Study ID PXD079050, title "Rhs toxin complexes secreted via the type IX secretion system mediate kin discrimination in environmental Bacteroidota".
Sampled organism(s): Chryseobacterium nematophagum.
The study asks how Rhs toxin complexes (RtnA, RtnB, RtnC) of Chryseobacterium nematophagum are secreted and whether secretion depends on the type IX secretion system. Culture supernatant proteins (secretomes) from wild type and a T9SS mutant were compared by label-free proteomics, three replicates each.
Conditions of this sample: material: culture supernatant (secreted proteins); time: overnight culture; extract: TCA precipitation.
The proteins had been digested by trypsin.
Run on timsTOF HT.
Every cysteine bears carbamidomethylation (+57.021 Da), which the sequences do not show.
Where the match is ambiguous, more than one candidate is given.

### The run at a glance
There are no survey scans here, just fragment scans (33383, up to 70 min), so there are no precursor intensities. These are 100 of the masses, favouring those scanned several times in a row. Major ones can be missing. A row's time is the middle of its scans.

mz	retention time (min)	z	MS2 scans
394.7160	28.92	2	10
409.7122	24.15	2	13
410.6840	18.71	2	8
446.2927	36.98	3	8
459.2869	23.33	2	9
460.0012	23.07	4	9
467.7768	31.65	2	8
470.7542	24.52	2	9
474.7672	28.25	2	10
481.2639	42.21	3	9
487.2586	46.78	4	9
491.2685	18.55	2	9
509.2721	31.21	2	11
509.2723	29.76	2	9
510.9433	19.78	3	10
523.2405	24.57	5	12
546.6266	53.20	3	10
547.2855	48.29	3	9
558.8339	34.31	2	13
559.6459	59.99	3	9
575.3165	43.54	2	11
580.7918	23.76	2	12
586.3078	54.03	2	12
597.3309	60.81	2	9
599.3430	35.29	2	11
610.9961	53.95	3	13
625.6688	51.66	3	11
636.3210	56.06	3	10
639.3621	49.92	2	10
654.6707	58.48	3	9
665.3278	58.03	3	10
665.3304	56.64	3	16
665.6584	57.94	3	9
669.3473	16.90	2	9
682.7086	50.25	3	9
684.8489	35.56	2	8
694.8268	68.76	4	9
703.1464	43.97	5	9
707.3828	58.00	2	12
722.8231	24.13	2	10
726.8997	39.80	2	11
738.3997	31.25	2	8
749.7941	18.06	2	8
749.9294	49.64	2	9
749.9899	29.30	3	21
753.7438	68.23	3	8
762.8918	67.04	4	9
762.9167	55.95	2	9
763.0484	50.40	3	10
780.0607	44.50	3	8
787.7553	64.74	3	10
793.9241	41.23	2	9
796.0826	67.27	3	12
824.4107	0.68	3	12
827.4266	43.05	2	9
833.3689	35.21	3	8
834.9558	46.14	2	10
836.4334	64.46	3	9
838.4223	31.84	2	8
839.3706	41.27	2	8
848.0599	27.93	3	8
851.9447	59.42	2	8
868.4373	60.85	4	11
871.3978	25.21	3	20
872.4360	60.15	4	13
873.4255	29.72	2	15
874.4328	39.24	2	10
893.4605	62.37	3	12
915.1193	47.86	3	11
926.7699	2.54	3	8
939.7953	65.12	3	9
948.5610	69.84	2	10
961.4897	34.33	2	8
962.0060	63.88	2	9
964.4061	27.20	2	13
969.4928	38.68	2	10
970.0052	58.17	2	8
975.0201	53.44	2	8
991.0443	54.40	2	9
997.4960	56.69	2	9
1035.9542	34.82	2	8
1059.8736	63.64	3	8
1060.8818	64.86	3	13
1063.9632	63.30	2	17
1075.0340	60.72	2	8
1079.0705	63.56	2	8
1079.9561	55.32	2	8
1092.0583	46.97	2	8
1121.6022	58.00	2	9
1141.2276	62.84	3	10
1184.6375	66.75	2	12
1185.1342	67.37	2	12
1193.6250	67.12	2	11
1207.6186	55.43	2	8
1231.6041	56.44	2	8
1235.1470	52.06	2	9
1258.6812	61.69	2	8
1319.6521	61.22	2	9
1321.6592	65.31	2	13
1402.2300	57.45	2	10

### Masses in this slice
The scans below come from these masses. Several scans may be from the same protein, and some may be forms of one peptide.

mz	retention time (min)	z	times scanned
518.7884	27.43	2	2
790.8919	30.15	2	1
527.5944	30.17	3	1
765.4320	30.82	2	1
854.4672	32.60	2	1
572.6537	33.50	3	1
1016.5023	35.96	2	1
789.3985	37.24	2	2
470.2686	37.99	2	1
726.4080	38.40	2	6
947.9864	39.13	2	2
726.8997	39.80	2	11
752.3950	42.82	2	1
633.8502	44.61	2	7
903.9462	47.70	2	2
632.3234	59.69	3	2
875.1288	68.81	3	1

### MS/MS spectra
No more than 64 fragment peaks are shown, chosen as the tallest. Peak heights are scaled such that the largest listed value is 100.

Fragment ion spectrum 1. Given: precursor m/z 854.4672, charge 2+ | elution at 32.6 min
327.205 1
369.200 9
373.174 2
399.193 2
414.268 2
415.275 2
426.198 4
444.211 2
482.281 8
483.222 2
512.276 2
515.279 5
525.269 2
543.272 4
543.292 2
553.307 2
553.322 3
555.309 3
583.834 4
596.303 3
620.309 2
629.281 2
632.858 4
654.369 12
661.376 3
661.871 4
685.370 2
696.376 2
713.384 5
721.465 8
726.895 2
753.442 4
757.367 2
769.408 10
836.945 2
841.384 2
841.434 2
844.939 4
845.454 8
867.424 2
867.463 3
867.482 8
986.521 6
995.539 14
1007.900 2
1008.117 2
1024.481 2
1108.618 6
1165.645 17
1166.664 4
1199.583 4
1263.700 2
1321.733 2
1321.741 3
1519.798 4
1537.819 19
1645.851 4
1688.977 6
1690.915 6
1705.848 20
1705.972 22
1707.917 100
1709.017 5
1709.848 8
Peak annotations: y3 +HGR 369.20 | y4 +I 482.28 | y5 +A 553.32 | y6 +T 654.37 | y7 +V 753.44 | y8 +N 867.48 | y9 +Q 995.54 | y10 +L 1108.62 | y11 +G 1165.65 | y12 2+ +V 632.86 | y13 +G 1321.73 | y13 2+ 661.38 | y15 +SE 1537.82 | y15 2+ 769.41 | b5 444.21 | b6 +V 543.27 | b8 +GL 713.38 | b9 +Q 841.43 | y15-H2O 1519.80 | b5-H2O 426.20 | b6-H2O 525.27 | a6 515.28 | prec-H2O 2+ 845.45 | prec 1707.92 | int GVGL 327.21 | int VSEG 373.17
First choice: AVSEGVGLQNVTAIHGR, probability 99%

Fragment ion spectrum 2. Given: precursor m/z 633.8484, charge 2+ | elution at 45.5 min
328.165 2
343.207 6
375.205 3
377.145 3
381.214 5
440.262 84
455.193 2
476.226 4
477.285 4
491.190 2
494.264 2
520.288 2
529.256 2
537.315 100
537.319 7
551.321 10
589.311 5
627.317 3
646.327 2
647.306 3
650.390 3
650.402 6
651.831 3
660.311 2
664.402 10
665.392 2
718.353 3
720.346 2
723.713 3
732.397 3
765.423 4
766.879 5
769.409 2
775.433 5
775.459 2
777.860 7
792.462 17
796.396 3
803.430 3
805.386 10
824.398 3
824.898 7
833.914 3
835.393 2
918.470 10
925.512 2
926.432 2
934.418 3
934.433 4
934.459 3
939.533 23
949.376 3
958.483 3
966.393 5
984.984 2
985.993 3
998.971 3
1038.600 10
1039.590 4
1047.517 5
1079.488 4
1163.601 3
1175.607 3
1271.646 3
Peak annotations: y3 +AYK 381.21 | y5 +GL 551.32 | y6 +I 664.40 | y7 +Q 792.46 | y8 +F 939.53 | y9 +V 1038.60 | b3 +NNV 328.17 | y7-NH3 775.43
First choice: NNVFQIGLAYK, probability 99%
Another precursor seems to contribute: SMFNDNKEIGRFDLTDIPPAPR (4+), giving y3 343.21 | y4 440.26 | y5 537.32 | y6 650.40 | y7 765.42 | b9 1079.49

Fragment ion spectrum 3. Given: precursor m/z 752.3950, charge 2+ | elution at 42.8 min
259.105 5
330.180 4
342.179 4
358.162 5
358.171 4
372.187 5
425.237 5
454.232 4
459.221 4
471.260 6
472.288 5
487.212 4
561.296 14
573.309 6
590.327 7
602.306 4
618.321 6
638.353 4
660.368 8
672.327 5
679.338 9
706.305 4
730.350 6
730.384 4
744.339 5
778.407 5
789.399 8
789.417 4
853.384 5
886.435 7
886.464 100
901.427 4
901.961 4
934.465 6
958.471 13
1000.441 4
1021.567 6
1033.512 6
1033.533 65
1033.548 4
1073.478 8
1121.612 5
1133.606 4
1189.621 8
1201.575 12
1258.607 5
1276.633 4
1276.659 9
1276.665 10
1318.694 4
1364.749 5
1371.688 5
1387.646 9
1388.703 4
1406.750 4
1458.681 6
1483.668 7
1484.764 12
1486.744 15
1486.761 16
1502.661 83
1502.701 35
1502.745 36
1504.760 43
Peak annotations: y5 561.30 | y6 +V 660.37 | y7 +E 789.42 | y8 +P 886.46 | y9 +F 1033.53 | y11 +GV 1189.62 | y12 +S 1276.66 | b4 372.19 | b5 +V 471.26 | b6 +F 618.32 | b5-NH3 454.23 | a6 590.33 | int NSG 259.11 | int NSGV 358.17
First choice: INSGVFPEVSGLER, probability 99%

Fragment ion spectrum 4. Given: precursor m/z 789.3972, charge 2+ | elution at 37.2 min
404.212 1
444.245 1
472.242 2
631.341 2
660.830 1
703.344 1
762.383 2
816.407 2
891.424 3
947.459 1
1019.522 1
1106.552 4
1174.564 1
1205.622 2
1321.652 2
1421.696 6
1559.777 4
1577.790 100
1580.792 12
Peak annotations: y3 +QEK 404.21 | y6 +GGI 631.34 | y7 +M 762.38 | y8 +E 891.42 | y9 +K 1019.52 | y10 +S 1106.55 | y11 +V 1205.62 | y12 2+ +D 660.83 | y13 +T 1421.70 | b5 472.24 | b8 +SKE 816.41 | b9 +M 947.46 | a5 444.25 | prec 1577.79
First choice: GVTDVSKEMGGIQEK, probability 99%

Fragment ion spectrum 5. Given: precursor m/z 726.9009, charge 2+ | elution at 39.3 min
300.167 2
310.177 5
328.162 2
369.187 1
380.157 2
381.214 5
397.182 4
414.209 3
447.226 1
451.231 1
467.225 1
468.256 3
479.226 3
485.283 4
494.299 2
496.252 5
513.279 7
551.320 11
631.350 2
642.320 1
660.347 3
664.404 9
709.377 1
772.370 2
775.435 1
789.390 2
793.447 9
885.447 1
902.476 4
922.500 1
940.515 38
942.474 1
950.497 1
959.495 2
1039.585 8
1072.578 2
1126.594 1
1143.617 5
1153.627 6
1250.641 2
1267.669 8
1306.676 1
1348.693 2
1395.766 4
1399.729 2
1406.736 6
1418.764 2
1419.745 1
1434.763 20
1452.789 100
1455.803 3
Against scan 2, the neutral mass is about 186.11 Da heavier. The peaks in common include scan 2's y3, y5 and y6.
Peak annotations: y2 +YK 310.18 | y3 +A 381.21 | y4 +L 494.30 | y5 +G 551.32 | y6 +I 664.40 | y7 +Q[+0.9840] 793.45 | y8 +F 940.52 | y9 +V 1039.59 | y10 +N 1153.63 | y11 +N 1267.67 | y12 +K 1395.77 | b3 +GKN 300.17 | b4 +N 414.21 | b5 +V 513.28 | b6 +F 660.35 | b7 +Q[+0.9840] 789.39 | b8 +I 902.48 | b9 +G 959.50 | b10 +L 1072.58 | b11 +A 1143.62 | b12 +Y 1306.68 | y11-NH3 1250.64 | b4-NH3 397.18 | b5-NH3 496.25 | b7-NH3 772.37 | b8-NH3 885.45 | b9-NH3 942.47 | b11-NH3 1126.59 | a5 485.28 | prec 1452.79 | int NNV 328.16 | int FQ[+0.9840]IG 447.23
First choice: GKNNVFQ[+0.9840]IGLAYK, probability 99%

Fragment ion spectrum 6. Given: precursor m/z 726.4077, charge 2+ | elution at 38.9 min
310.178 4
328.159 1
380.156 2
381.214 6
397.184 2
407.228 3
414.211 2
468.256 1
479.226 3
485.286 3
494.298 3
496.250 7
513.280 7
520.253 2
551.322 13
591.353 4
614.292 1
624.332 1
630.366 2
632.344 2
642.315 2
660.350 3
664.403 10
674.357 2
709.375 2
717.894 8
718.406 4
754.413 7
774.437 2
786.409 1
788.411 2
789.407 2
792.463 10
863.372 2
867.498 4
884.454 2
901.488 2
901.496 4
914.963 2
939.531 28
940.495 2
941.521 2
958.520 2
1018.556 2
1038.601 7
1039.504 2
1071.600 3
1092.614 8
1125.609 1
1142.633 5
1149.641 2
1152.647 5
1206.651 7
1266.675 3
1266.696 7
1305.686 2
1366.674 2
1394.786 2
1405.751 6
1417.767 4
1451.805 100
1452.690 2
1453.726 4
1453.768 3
Relative to scan 5, this peptide measures about 0.99 Da lighter. The peaks in common include that scan's b4, b5, b6, y2, y3, y4, y5 and y6. Shifted by that mass: scan 5's b7 to 788.41, b8 to 901.49, b9 to 958.52, b10 to 1071.60, b11 to 1142.63.
Peak annotations: y2 +YK 310.18 | y3 +A 381.21 | y4 +L 494.30 | y5 +G 551.32 | y6 +I 664.40 | y7 +Q 792.46 | y8 +F 939.53 | y9 +V 1038.60 | y10 +N 1152.65 | y11 +N 1266.68 | y12 +K 1394.79 | b4 414.21 | b5 +V 513.28 | b6 +F 660.35 | b7 +Q 788.41 | b8 +I 901.49 | b9 +G 958.52 | b10 +L 1071.60 | b11 +A 1142.63 | b12 +Y 1305.69 | b4-NH3 397.18 | b5-NH3 496.25 | b8-NH3 884.45 | b9-H2O 940.50 | b11-NH3 1125.61 | a5 485.29 | prec-NH3 2+ 717.89 | prec 1451.81
First choice: GKNNVFQIGLAYK, probability 99%
Another precursor seems to contribute: SCGGPQLYIAYPK (2+), giving y3 407.23 | y5 591.35 | y6 754.41 | b8 863.37 | y7 867.50 | y9 1092.61 | y10 1149.64 | y11 1206.65

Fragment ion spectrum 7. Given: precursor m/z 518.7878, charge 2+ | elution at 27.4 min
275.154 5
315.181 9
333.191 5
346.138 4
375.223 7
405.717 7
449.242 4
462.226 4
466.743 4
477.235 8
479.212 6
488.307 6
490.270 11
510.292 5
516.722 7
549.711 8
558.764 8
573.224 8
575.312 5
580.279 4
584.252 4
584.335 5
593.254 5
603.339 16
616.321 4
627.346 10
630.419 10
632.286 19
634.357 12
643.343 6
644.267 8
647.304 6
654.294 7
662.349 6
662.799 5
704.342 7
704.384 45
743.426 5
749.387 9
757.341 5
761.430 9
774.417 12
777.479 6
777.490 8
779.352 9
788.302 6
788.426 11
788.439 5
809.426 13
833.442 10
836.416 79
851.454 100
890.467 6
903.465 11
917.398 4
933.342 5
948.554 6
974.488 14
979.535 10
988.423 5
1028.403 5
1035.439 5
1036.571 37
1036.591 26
Peak annotations: y3 +VEK 375.22 | y4 +L 488.31 | y5 +D 603.34 | y6 +T 704.38 | y7 +F 851.45 | y8 +K 979.54 | y8 2+ 490.27 | b3 +GKF 333.19 | b6 +TDL 662.35 | b7 +V 761.43 | b8 +E 890.47 | y7-H2O 833.44 | b3-H2O 315.18 | a6 634.36 | prec 1036.57 | int FTDL 477.24
First choice: GKFTDLVEK, probability 99%

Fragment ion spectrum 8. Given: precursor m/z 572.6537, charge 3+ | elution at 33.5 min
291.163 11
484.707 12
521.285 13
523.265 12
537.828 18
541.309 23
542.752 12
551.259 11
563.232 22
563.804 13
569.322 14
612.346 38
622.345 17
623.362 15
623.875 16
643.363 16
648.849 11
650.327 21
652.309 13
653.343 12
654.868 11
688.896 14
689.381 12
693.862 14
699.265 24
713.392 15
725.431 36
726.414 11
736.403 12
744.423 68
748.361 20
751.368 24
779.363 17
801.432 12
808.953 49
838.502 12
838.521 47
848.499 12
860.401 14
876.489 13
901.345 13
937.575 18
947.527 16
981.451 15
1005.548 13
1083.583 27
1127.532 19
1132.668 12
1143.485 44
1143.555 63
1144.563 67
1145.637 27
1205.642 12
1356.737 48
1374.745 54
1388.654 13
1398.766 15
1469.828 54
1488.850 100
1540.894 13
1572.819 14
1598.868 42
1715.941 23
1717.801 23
Peak annotations: y3 +SGK 291.16 | y5 +HI 541.31 | y6 +A 612.35 | y7 +I 725.43 | y8 +L 838.52 | y9 +V 937.58 | y10 2+ +H 537.83 | y12 2+ +NG 623.36 | y13 +E 1374.75 | y14 2+ +L 744.42 | y15 2+ +E 808.95 | b7 779.36 | b13 2+ 713.39 | y13-H2O 1356.74 | y14-H2O 1469.83 | y15-H2O 1598.87 | a7 751.37 | prec 1715.94
First choice: VELENGHVLIAHISGK, probability 99%

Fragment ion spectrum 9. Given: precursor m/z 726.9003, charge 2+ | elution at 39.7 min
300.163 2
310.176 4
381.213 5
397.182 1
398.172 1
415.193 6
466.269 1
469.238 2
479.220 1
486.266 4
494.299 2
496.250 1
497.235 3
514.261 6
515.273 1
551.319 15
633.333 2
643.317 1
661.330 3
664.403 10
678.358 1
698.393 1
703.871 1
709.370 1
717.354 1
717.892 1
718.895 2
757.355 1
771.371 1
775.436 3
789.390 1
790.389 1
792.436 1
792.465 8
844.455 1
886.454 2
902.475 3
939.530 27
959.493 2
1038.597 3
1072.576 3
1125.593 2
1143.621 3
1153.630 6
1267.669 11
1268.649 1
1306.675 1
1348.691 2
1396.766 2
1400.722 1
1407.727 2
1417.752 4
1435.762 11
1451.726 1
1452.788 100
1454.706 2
Same precursor as scan 5 and at about the same time. A modification may sit on another residue here, which would move the fragments between the two sites. The peaks in common include that scan's b12, y2, y3, y4, y5, y6, y10 and y11.
Peak annotations: y2 +YK 310.18 | y3 +A 381.21 | y4 +L 494.30 | y5 +G 551.32 | y6 +I 664.40 | y7 +Q 792.47 | y8 +F 939.53 | y9 +V 1038.60 | y10 +N[+0.9840] 1153.63 | y11 +N 1267.67 | y12 2+ +K 698.39 | b3 +GKN 300.16 | b4 +N[+0.9840] 415.19 | b5 +V 514.26 | b6 +F 661.33 | b7 +Q 789.39 | b8 +I 902.48 | b9 +G 959.49 | b10 +L 1072.58 | b11 +A 1143.62 | b12 +Y 1306.68 | y7-NH3 775.44 | b4-H2O 397.18 | b4-NH3 398.17 | b5-H2O 496.25 | b5-NH3 497.24 | b6-H2O 643.32 | b7-H2O 771.37 | b11-H2O 1125.59 | a5 486.27 | a6 633.33 | prec-H2O 2+ 717.89 | prec 1452.79
First choice: GKNN[+0.9840]VFQIGLAYK, probability 98%

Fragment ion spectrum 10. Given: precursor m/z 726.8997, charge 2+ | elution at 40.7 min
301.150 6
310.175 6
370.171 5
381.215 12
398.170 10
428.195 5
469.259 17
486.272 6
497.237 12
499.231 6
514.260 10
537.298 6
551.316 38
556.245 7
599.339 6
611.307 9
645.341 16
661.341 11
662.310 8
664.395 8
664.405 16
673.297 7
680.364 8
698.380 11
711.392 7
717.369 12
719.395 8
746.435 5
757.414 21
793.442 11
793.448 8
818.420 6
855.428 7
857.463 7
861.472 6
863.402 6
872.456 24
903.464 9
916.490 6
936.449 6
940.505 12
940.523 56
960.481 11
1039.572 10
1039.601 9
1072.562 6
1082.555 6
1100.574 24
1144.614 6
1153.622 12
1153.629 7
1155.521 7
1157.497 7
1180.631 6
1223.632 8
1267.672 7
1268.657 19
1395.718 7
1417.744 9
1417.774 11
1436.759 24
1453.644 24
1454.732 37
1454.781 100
The same precursor as scan 9. A modification may sit on another residue here, which would move the fragments between the two sites. The peaks in common include that scan's b10, y2, y3, y5, y6, y10, y11 and y12 2+.
Peak annotations: y2 +YK 310.18 | y3 +A 381.22 | y5 +GL 551.32 | y6 +I 664.41 | y7 +Q[+0.9840] 793.45 | y8 +F 940.51 | y9 +V 1039.57 | y10 +N 1153.63 | y11 +N 1267.67 | y12 2+ +K 698.38 | b10 1072.56 | b12-NH3 2+ 645.34
First choice: GKNNVFQ[+0.9840]IGLAYK, probability 90%

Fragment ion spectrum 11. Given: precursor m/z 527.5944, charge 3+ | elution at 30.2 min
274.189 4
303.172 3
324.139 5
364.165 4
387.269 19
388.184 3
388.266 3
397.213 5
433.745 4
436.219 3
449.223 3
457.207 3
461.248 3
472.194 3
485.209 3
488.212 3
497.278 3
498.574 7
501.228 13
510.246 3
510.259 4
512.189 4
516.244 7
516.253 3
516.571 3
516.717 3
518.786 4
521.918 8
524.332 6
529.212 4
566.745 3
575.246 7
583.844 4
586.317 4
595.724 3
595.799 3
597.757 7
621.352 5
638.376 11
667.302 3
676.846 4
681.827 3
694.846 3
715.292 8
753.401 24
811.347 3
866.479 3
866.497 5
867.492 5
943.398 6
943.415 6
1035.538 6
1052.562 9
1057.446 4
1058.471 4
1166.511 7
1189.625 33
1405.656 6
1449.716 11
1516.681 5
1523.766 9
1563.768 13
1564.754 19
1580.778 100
Peak annotations: y2 +VR 274.19 | y3 +L 387.27 | y4 +H 524.33 | y5 +N 638.38 | y6 +D 753.40 | y7 +I 866.48 | y7 2+ 433.75 | y8 +W 1052.56 | y9 +H 1189.63 | y10 2+ +Y 676.85 | y12 +GN 1523.77 | b5 529.21 | b6 +W 715.29 | b8 +ID 943.40 | b9 +N 1057.45 | b10 2+ +H 597.76 | y5-NH3 621.35 | y8-NH3 1035.54 | y9-H2O 2+ 586.32 | y11-NH3 1449.72 | b5-NH3 512.19 | b7-NH3 811.35 | prec-NH3 3+ 521.92 | prec 1580.78 | int GNYH 472.19
First choice: GGNYHWIDNHLVR, probability 99%

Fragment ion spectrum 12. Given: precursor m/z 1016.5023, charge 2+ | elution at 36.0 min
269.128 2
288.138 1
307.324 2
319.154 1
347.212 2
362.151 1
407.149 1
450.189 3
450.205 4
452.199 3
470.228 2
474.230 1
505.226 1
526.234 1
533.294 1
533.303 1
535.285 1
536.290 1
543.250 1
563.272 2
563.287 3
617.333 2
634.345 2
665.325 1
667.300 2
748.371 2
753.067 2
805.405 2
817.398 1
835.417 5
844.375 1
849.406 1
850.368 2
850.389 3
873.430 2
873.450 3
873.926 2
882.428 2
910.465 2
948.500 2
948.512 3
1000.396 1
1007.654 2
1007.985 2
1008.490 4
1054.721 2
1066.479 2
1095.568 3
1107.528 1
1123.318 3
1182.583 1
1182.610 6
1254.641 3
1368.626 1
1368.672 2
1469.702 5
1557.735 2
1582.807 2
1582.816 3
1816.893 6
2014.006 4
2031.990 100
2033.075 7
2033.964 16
Peak annotations: y4 533.29 | y5 +T 634.35 | y6 +N 748.37 | y7 +S 835.42 | y8 +I 948.50 | y9 +F 1095.57 | y10 +S 1182.61 | y12 +DA 1368.67 | y13 +T 1469.70 | y14 +I 1582.81 | y15 2+ +Y 873.43 | y16 +A 1816.89 | b4 450.21 | b5 +I 563.29 | b8 +TDA 850.39 | y7-H2O 817.40 | b3-H2O 269.13 | b10-H2O 1066.48 | a5 535.29 | prec-NH3 2+ 1007.99 | prec 2031.99 | y15 2+ isotope 873.93 | prec-NH3 2+ isotope 1008.49
First choice: NTAYITDASFISNTEKEK, probability 99%

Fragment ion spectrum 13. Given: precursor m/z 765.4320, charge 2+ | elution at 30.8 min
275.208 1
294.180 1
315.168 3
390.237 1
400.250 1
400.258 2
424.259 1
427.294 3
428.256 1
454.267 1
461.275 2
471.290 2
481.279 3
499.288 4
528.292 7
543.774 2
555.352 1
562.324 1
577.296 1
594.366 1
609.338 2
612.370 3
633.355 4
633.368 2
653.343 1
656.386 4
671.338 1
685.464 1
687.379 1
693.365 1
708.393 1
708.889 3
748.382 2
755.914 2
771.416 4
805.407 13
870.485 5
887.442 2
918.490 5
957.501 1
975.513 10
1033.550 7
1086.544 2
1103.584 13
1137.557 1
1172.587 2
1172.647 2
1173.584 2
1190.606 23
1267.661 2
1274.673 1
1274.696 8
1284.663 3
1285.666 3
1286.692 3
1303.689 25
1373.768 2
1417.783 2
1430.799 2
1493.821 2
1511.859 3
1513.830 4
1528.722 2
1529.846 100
Peak annotations: y2 +KK 275.21 | y3 +D 390.24 | y4 +A 461.28 | y5 +T 562.32 | y6 +A 633.36 | y7 +D 748.38 | y8 +G 805.41 | y9 +L 918.49 | y10 +G 975.51 | y11 +Q 1103.58 | y12 +S 1190.61 | y13 +L 1303.69 | y14 2+ +I 708.89 | b4 427.29 | b5 +Q 555.35 | b6 +G 612.37 | y10-H2O 957.50 | y11-NH3 1086.54 | y11-NH3 2+ 543.77 | y12-H2O 1172.59 | y12-NH3 1173.58 | y13-H2O 1285.67 | b6-H2O 594.37
First choice: IILSQGLGDATADKK, probability 99%
Another precursor seems to contribute: TGVGLAYVDKPHFK (2+), giving y2 294.18 | b4 315.17 | b6 499.29 | y4 528.29 | y5 656.39 | y6 771.42 | y7 870.49 | y8 1033.55 | y11 1274.70 | y12 1373.77

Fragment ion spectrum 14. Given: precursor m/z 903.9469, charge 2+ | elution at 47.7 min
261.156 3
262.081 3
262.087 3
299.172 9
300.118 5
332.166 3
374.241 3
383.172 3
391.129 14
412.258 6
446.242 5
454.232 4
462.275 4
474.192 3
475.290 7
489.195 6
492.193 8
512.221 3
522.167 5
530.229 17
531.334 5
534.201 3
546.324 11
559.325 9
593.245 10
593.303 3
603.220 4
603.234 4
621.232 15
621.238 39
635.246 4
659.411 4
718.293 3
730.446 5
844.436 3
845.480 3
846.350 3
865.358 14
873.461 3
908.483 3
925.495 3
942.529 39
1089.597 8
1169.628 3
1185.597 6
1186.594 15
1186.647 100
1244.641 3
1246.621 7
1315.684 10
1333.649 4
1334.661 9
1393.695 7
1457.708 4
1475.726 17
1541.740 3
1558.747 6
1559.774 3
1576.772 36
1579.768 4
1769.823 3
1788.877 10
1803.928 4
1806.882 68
Peak annotations: y2 +NK 261.16 | y3 +I 374.24 | y4 +T 475.29 | y5 +A 546.32 | y6 +L 659.41 | y7 +A 730.45 | y8 +D 845.48 | y9 +P 942.53 | y10 +F 1089.60 | y11 +P 1186.65 | y12 +E 1315.68 | y13 +C 1475.73 | y14 +T 1576.77 | b3 +MVT 332.17 | b4 +C 492.19 | b5 +E 621.24 | b6 +P 718.29 | b7 +F 865.36 | y9-NH3 925.50 | y11-NH3 1169.63 | y13-H2O 1457.71 | y14-H2O 1558.75 | b5-H2O 603.22 | a5 593.25 | prec 1806.88 | int TC 262.09 | int TCE 391.13 | int CEPF 534.20
First choice: MVTCEPFPDALATINK, probability 99%

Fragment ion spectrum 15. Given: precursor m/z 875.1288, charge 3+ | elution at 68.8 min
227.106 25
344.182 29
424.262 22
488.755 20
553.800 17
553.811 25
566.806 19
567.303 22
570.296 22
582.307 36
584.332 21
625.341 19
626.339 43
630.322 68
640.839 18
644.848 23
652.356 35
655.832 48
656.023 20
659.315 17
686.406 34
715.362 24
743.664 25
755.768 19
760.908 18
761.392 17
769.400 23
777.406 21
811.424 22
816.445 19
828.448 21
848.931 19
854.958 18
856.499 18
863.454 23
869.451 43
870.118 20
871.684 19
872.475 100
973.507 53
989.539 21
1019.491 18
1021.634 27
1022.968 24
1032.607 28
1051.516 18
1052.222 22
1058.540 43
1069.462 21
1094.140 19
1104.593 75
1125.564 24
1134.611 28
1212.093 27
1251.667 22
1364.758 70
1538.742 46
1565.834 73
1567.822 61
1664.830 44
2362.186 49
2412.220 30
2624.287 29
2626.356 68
Peak annotations: y6 686.41 | y8 +GE 872.48 | y9 +W 1058.54 | y11 2+ +NS 630.32 | b6 715.36 | b7 +I 828.45 | b9 +LY 1104.59 | b10 +F 1251.67 | b10 2+ 626.34 | b11 +L 1364.76 | b13 +NS 1565.83 | y14-H2O 1664.83 | b7-NH3 811.42 | b19-NH3 2+ 1125.56 | b20-H2O 2362.19 | prec-NH3 3+ 869.45
First choice: NLTKEEILYFLNSWGEEVTLPK, probability 90%

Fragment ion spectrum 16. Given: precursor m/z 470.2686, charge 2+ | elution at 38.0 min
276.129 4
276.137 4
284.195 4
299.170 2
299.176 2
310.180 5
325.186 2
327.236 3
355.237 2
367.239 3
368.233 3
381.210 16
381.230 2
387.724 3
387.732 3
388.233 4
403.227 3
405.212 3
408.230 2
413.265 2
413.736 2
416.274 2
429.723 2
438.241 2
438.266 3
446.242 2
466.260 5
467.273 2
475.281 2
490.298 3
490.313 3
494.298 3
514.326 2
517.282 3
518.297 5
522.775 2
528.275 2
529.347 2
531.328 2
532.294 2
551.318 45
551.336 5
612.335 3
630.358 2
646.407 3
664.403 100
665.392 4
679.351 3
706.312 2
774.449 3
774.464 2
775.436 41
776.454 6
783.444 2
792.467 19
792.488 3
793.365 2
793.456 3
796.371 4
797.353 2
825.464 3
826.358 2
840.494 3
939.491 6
Relative to scan 2, this peptide measures about 327.16 Da lighter. Recurring here: that scan's y3, y5, y6 and y7.
Peak annotations: y2 +YK 310.18 | y3 +A 381.21 | y4 +L 494.30 | y5 +G 551.32 | y6 +I 664.40 | y7 +Q 792.47 | b2 +FQ 276.14 | b4 +IG 446.24 | b6 +LA 630.36 | y7-NH3 775.44 | int IGL 284.20 | int QIG 299.17 | int IGLA 355.24 | int GLAY 405.21
First choice: FQIGLAYK, probability 99%

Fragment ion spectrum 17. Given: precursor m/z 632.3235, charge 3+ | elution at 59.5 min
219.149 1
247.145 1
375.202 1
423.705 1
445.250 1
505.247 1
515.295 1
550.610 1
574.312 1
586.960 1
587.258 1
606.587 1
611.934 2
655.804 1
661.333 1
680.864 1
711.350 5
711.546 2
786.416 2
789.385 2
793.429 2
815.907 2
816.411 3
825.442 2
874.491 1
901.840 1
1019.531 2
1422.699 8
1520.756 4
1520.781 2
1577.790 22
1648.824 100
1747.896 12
Peak annotations: y5 574.31 | y9 1019.53 | y13 2+ 711.35 | y14 +V 1520.76 | y15 +G 1577.79 | y15 2+ 789.39 | y16 +A 1648.82 | y17 +V 1747.90 | b2 +FV 247.15 | b4 +AG 375.20 | b13 2+ 661.33 | y16-H2O 2+ 815.91 | y16-NH3 2+ 816.41 | a2 219.15
First choice: FVAGVTDVSKEMGGIQEK, probability 90%

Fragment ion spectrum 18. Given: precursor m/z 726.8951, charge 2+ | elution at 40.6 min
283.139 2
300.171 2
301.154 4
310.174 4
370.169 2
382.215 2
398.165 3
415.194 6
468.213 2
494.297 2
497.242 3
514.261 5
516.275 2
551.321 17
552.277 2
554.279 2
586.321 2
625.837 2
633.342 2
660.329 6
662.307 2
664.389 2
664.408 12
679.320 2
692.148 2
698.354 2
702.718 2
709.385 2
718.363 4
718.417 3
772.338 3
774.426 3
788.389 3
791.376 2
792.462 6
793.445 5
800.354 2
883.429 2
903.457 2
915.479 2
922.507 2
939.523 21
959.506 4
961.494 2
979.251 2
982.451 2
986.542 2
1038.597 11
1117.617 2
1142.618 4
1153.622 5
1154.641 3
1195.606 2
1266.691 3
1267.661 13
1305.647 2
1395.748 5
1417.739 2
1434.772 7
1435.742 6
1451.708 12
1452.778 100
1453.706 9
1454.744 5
Same precursor as scan 10 and at about the same time. A modification may sit on another residue here, which would move the fragments between the two sites. Recurring here: that scan's y2, y5, y6, y10 and y11.
Peak annotations: y2 +YK 310.17 | y4 +LA 494.30 | y5 +G 551.32 | y6 +I 664.41 | y7 +Q 792.46 | y8 +F 939.52 | y9 +V 1038.60 | y10 +N[+0.9840] 1153.62 | y11 +N 1267.66 | y12 +K 1395.75 | b3 +GKN 300.17 | b4 +N[+0.9840] 415.19 | b5 +V 514.26 | b9 959.51 | y8-NH3 922.51 | y11-NH3 2+ 625.84 | b3-NH3 283.14 | b4-NH3 398.17 | b5-NH3 497.24 | prec 1452.78
First choice: GKNN[+0.9840]VFQIGLAYK, probability 90%; or GKN[+0.9840]NVFQIGLAYK, probability 10%

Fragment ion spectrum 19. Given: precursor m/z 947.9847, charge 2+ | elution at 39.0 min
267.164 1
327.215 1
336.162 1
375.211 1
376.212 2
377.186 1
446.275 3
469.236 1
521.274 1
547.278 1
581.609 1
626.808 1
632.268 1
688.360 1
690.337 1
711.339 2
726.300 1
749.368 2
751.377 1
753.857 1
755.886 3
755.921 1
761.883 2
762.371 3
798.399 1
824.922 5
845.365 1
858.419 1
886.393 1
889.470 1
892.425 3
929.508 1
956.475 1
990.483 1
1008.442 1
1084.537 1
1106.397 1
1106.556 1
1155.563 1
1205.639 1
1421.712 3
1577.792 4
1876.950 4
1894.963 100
The same neutral mass as scan 17, in a different charge state, but 20 min earlier. Recurring here: scan 17's b4, y13 2+ and y15.
Peak annotations: y7 762.37 | y10 +SKE 1106.56 | y11 +V 1205.64 | y13 +TD 1421.71 | y13 2+ 711.34 | y15 +GV 1577.79 | y16 2+ +A 824.92 | b4 375.21 | b7 +VTD 690.34 | b9-H2O 858.42 | prec 1894.96
First choice: FVAGVTDVSKEMGGIQEK, probability 90%

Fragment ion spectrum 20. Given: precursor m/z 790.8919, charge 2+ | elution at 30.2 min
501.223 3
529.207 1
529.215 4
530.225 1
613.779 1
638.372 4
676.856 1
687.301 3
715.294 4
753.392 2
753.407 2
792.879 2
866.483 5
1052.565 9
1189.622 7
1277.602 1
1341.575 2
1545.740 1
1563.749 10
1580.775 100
Same neutral mass as scan 11, in a different charge state and at about the same time. The peaks in common include that scan's b5, b6, y5, y6, y7, y8 and y9.
Peak annotations: y5 638.37 | y6 +D 753.41 | y7 +I 866.48 | y8 +W 1052.57 | y9 +H 1189.62 | b5 529.22 | b6 +W 715.29 | a5 501.22 | a6 687.30 | prec 1580.78
First choice: GGNYHWIDNHLVR, probability 99%

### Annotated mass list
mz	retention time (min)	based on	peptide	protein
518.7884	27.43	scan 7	GKFTDLVEK	Phosphoheptose isomerase (A0A3M7TIQ9)
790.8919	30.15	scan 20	GGNYHWIDNHLVR	Phosphoheptose isomerase (A0A3M7TIQ9)
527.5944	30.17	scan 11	GGNYHWIDNHLVR	Phosphoheptose isomerase (A0A3M7TIQ9)
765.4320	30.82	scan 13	IILSQGLGDATADKK	rplE
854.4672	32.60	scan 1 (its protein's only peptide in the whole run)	AVSEGVGLQNVTAIHGR	rsmG (rests on one peptide)
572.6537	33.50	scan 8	VELENGHVLIAHISGK	infA
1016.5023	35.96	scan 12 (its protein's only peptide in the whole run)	NTAYITDASFISNTEKEK	MBL fold metallo-hydrolase (A0A3M7L9L4) (rests on one peptide)
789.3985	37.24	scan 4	GVTDVSKEMGGIQEK	PorT family protein (A0A3M7LBI4)
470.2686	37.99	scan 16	FQIGLAYK	PorT family protein (A0A3M7LBI4)
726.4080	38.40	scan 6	GKNNVFQIGLAYK	PorT family protein (A0A3M7LBI4)
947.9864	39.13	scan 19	FVAGVTDVSKEMGGIQEK	PorT family protein (A0A3M7LBI4)
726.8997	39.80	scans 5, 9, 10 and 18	GKNNVFQ[+0.9840]IGLAYK	PorT family protein (A0A3M7LBI4)
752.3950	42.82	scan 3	INSGVFPEVSGLER	TonB-dependent siderophore receptor (A0A3M7L5T0)
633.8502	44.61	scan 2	NNVFQIGLAYK	PorT family protein (A0A3M7LBI4)
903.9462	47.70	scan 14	MVTCEPFPDALATINK	Phosphoheptose isomerase (A0A3M7TIQ9)
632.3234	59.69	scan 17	FVAGVTDVSKEMGGIQEK	PorT family protein (A0A3M7LBI4)
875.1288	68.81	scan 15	NLTKEEILYFLNSWGEEVTLPK	PaaI family thioesterase (A0A3M7TI49)

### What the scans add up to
- Scans 2, 4, 5, 6, 9, 10, 16, 17, 18 and 19: 5 peptides of PorT family protein (D1632_11095, A0A3M7LBI4). These scans cover residues 166-196 of its 198 residues.
- Scans 7, 11, 14 and 20: 3 peptides of Phosphoheptose isomerase (D1631_09230, A0A3M7TIQ9). These scans cover residues 40-55, 98-110 and 116-124 of its 134 residues.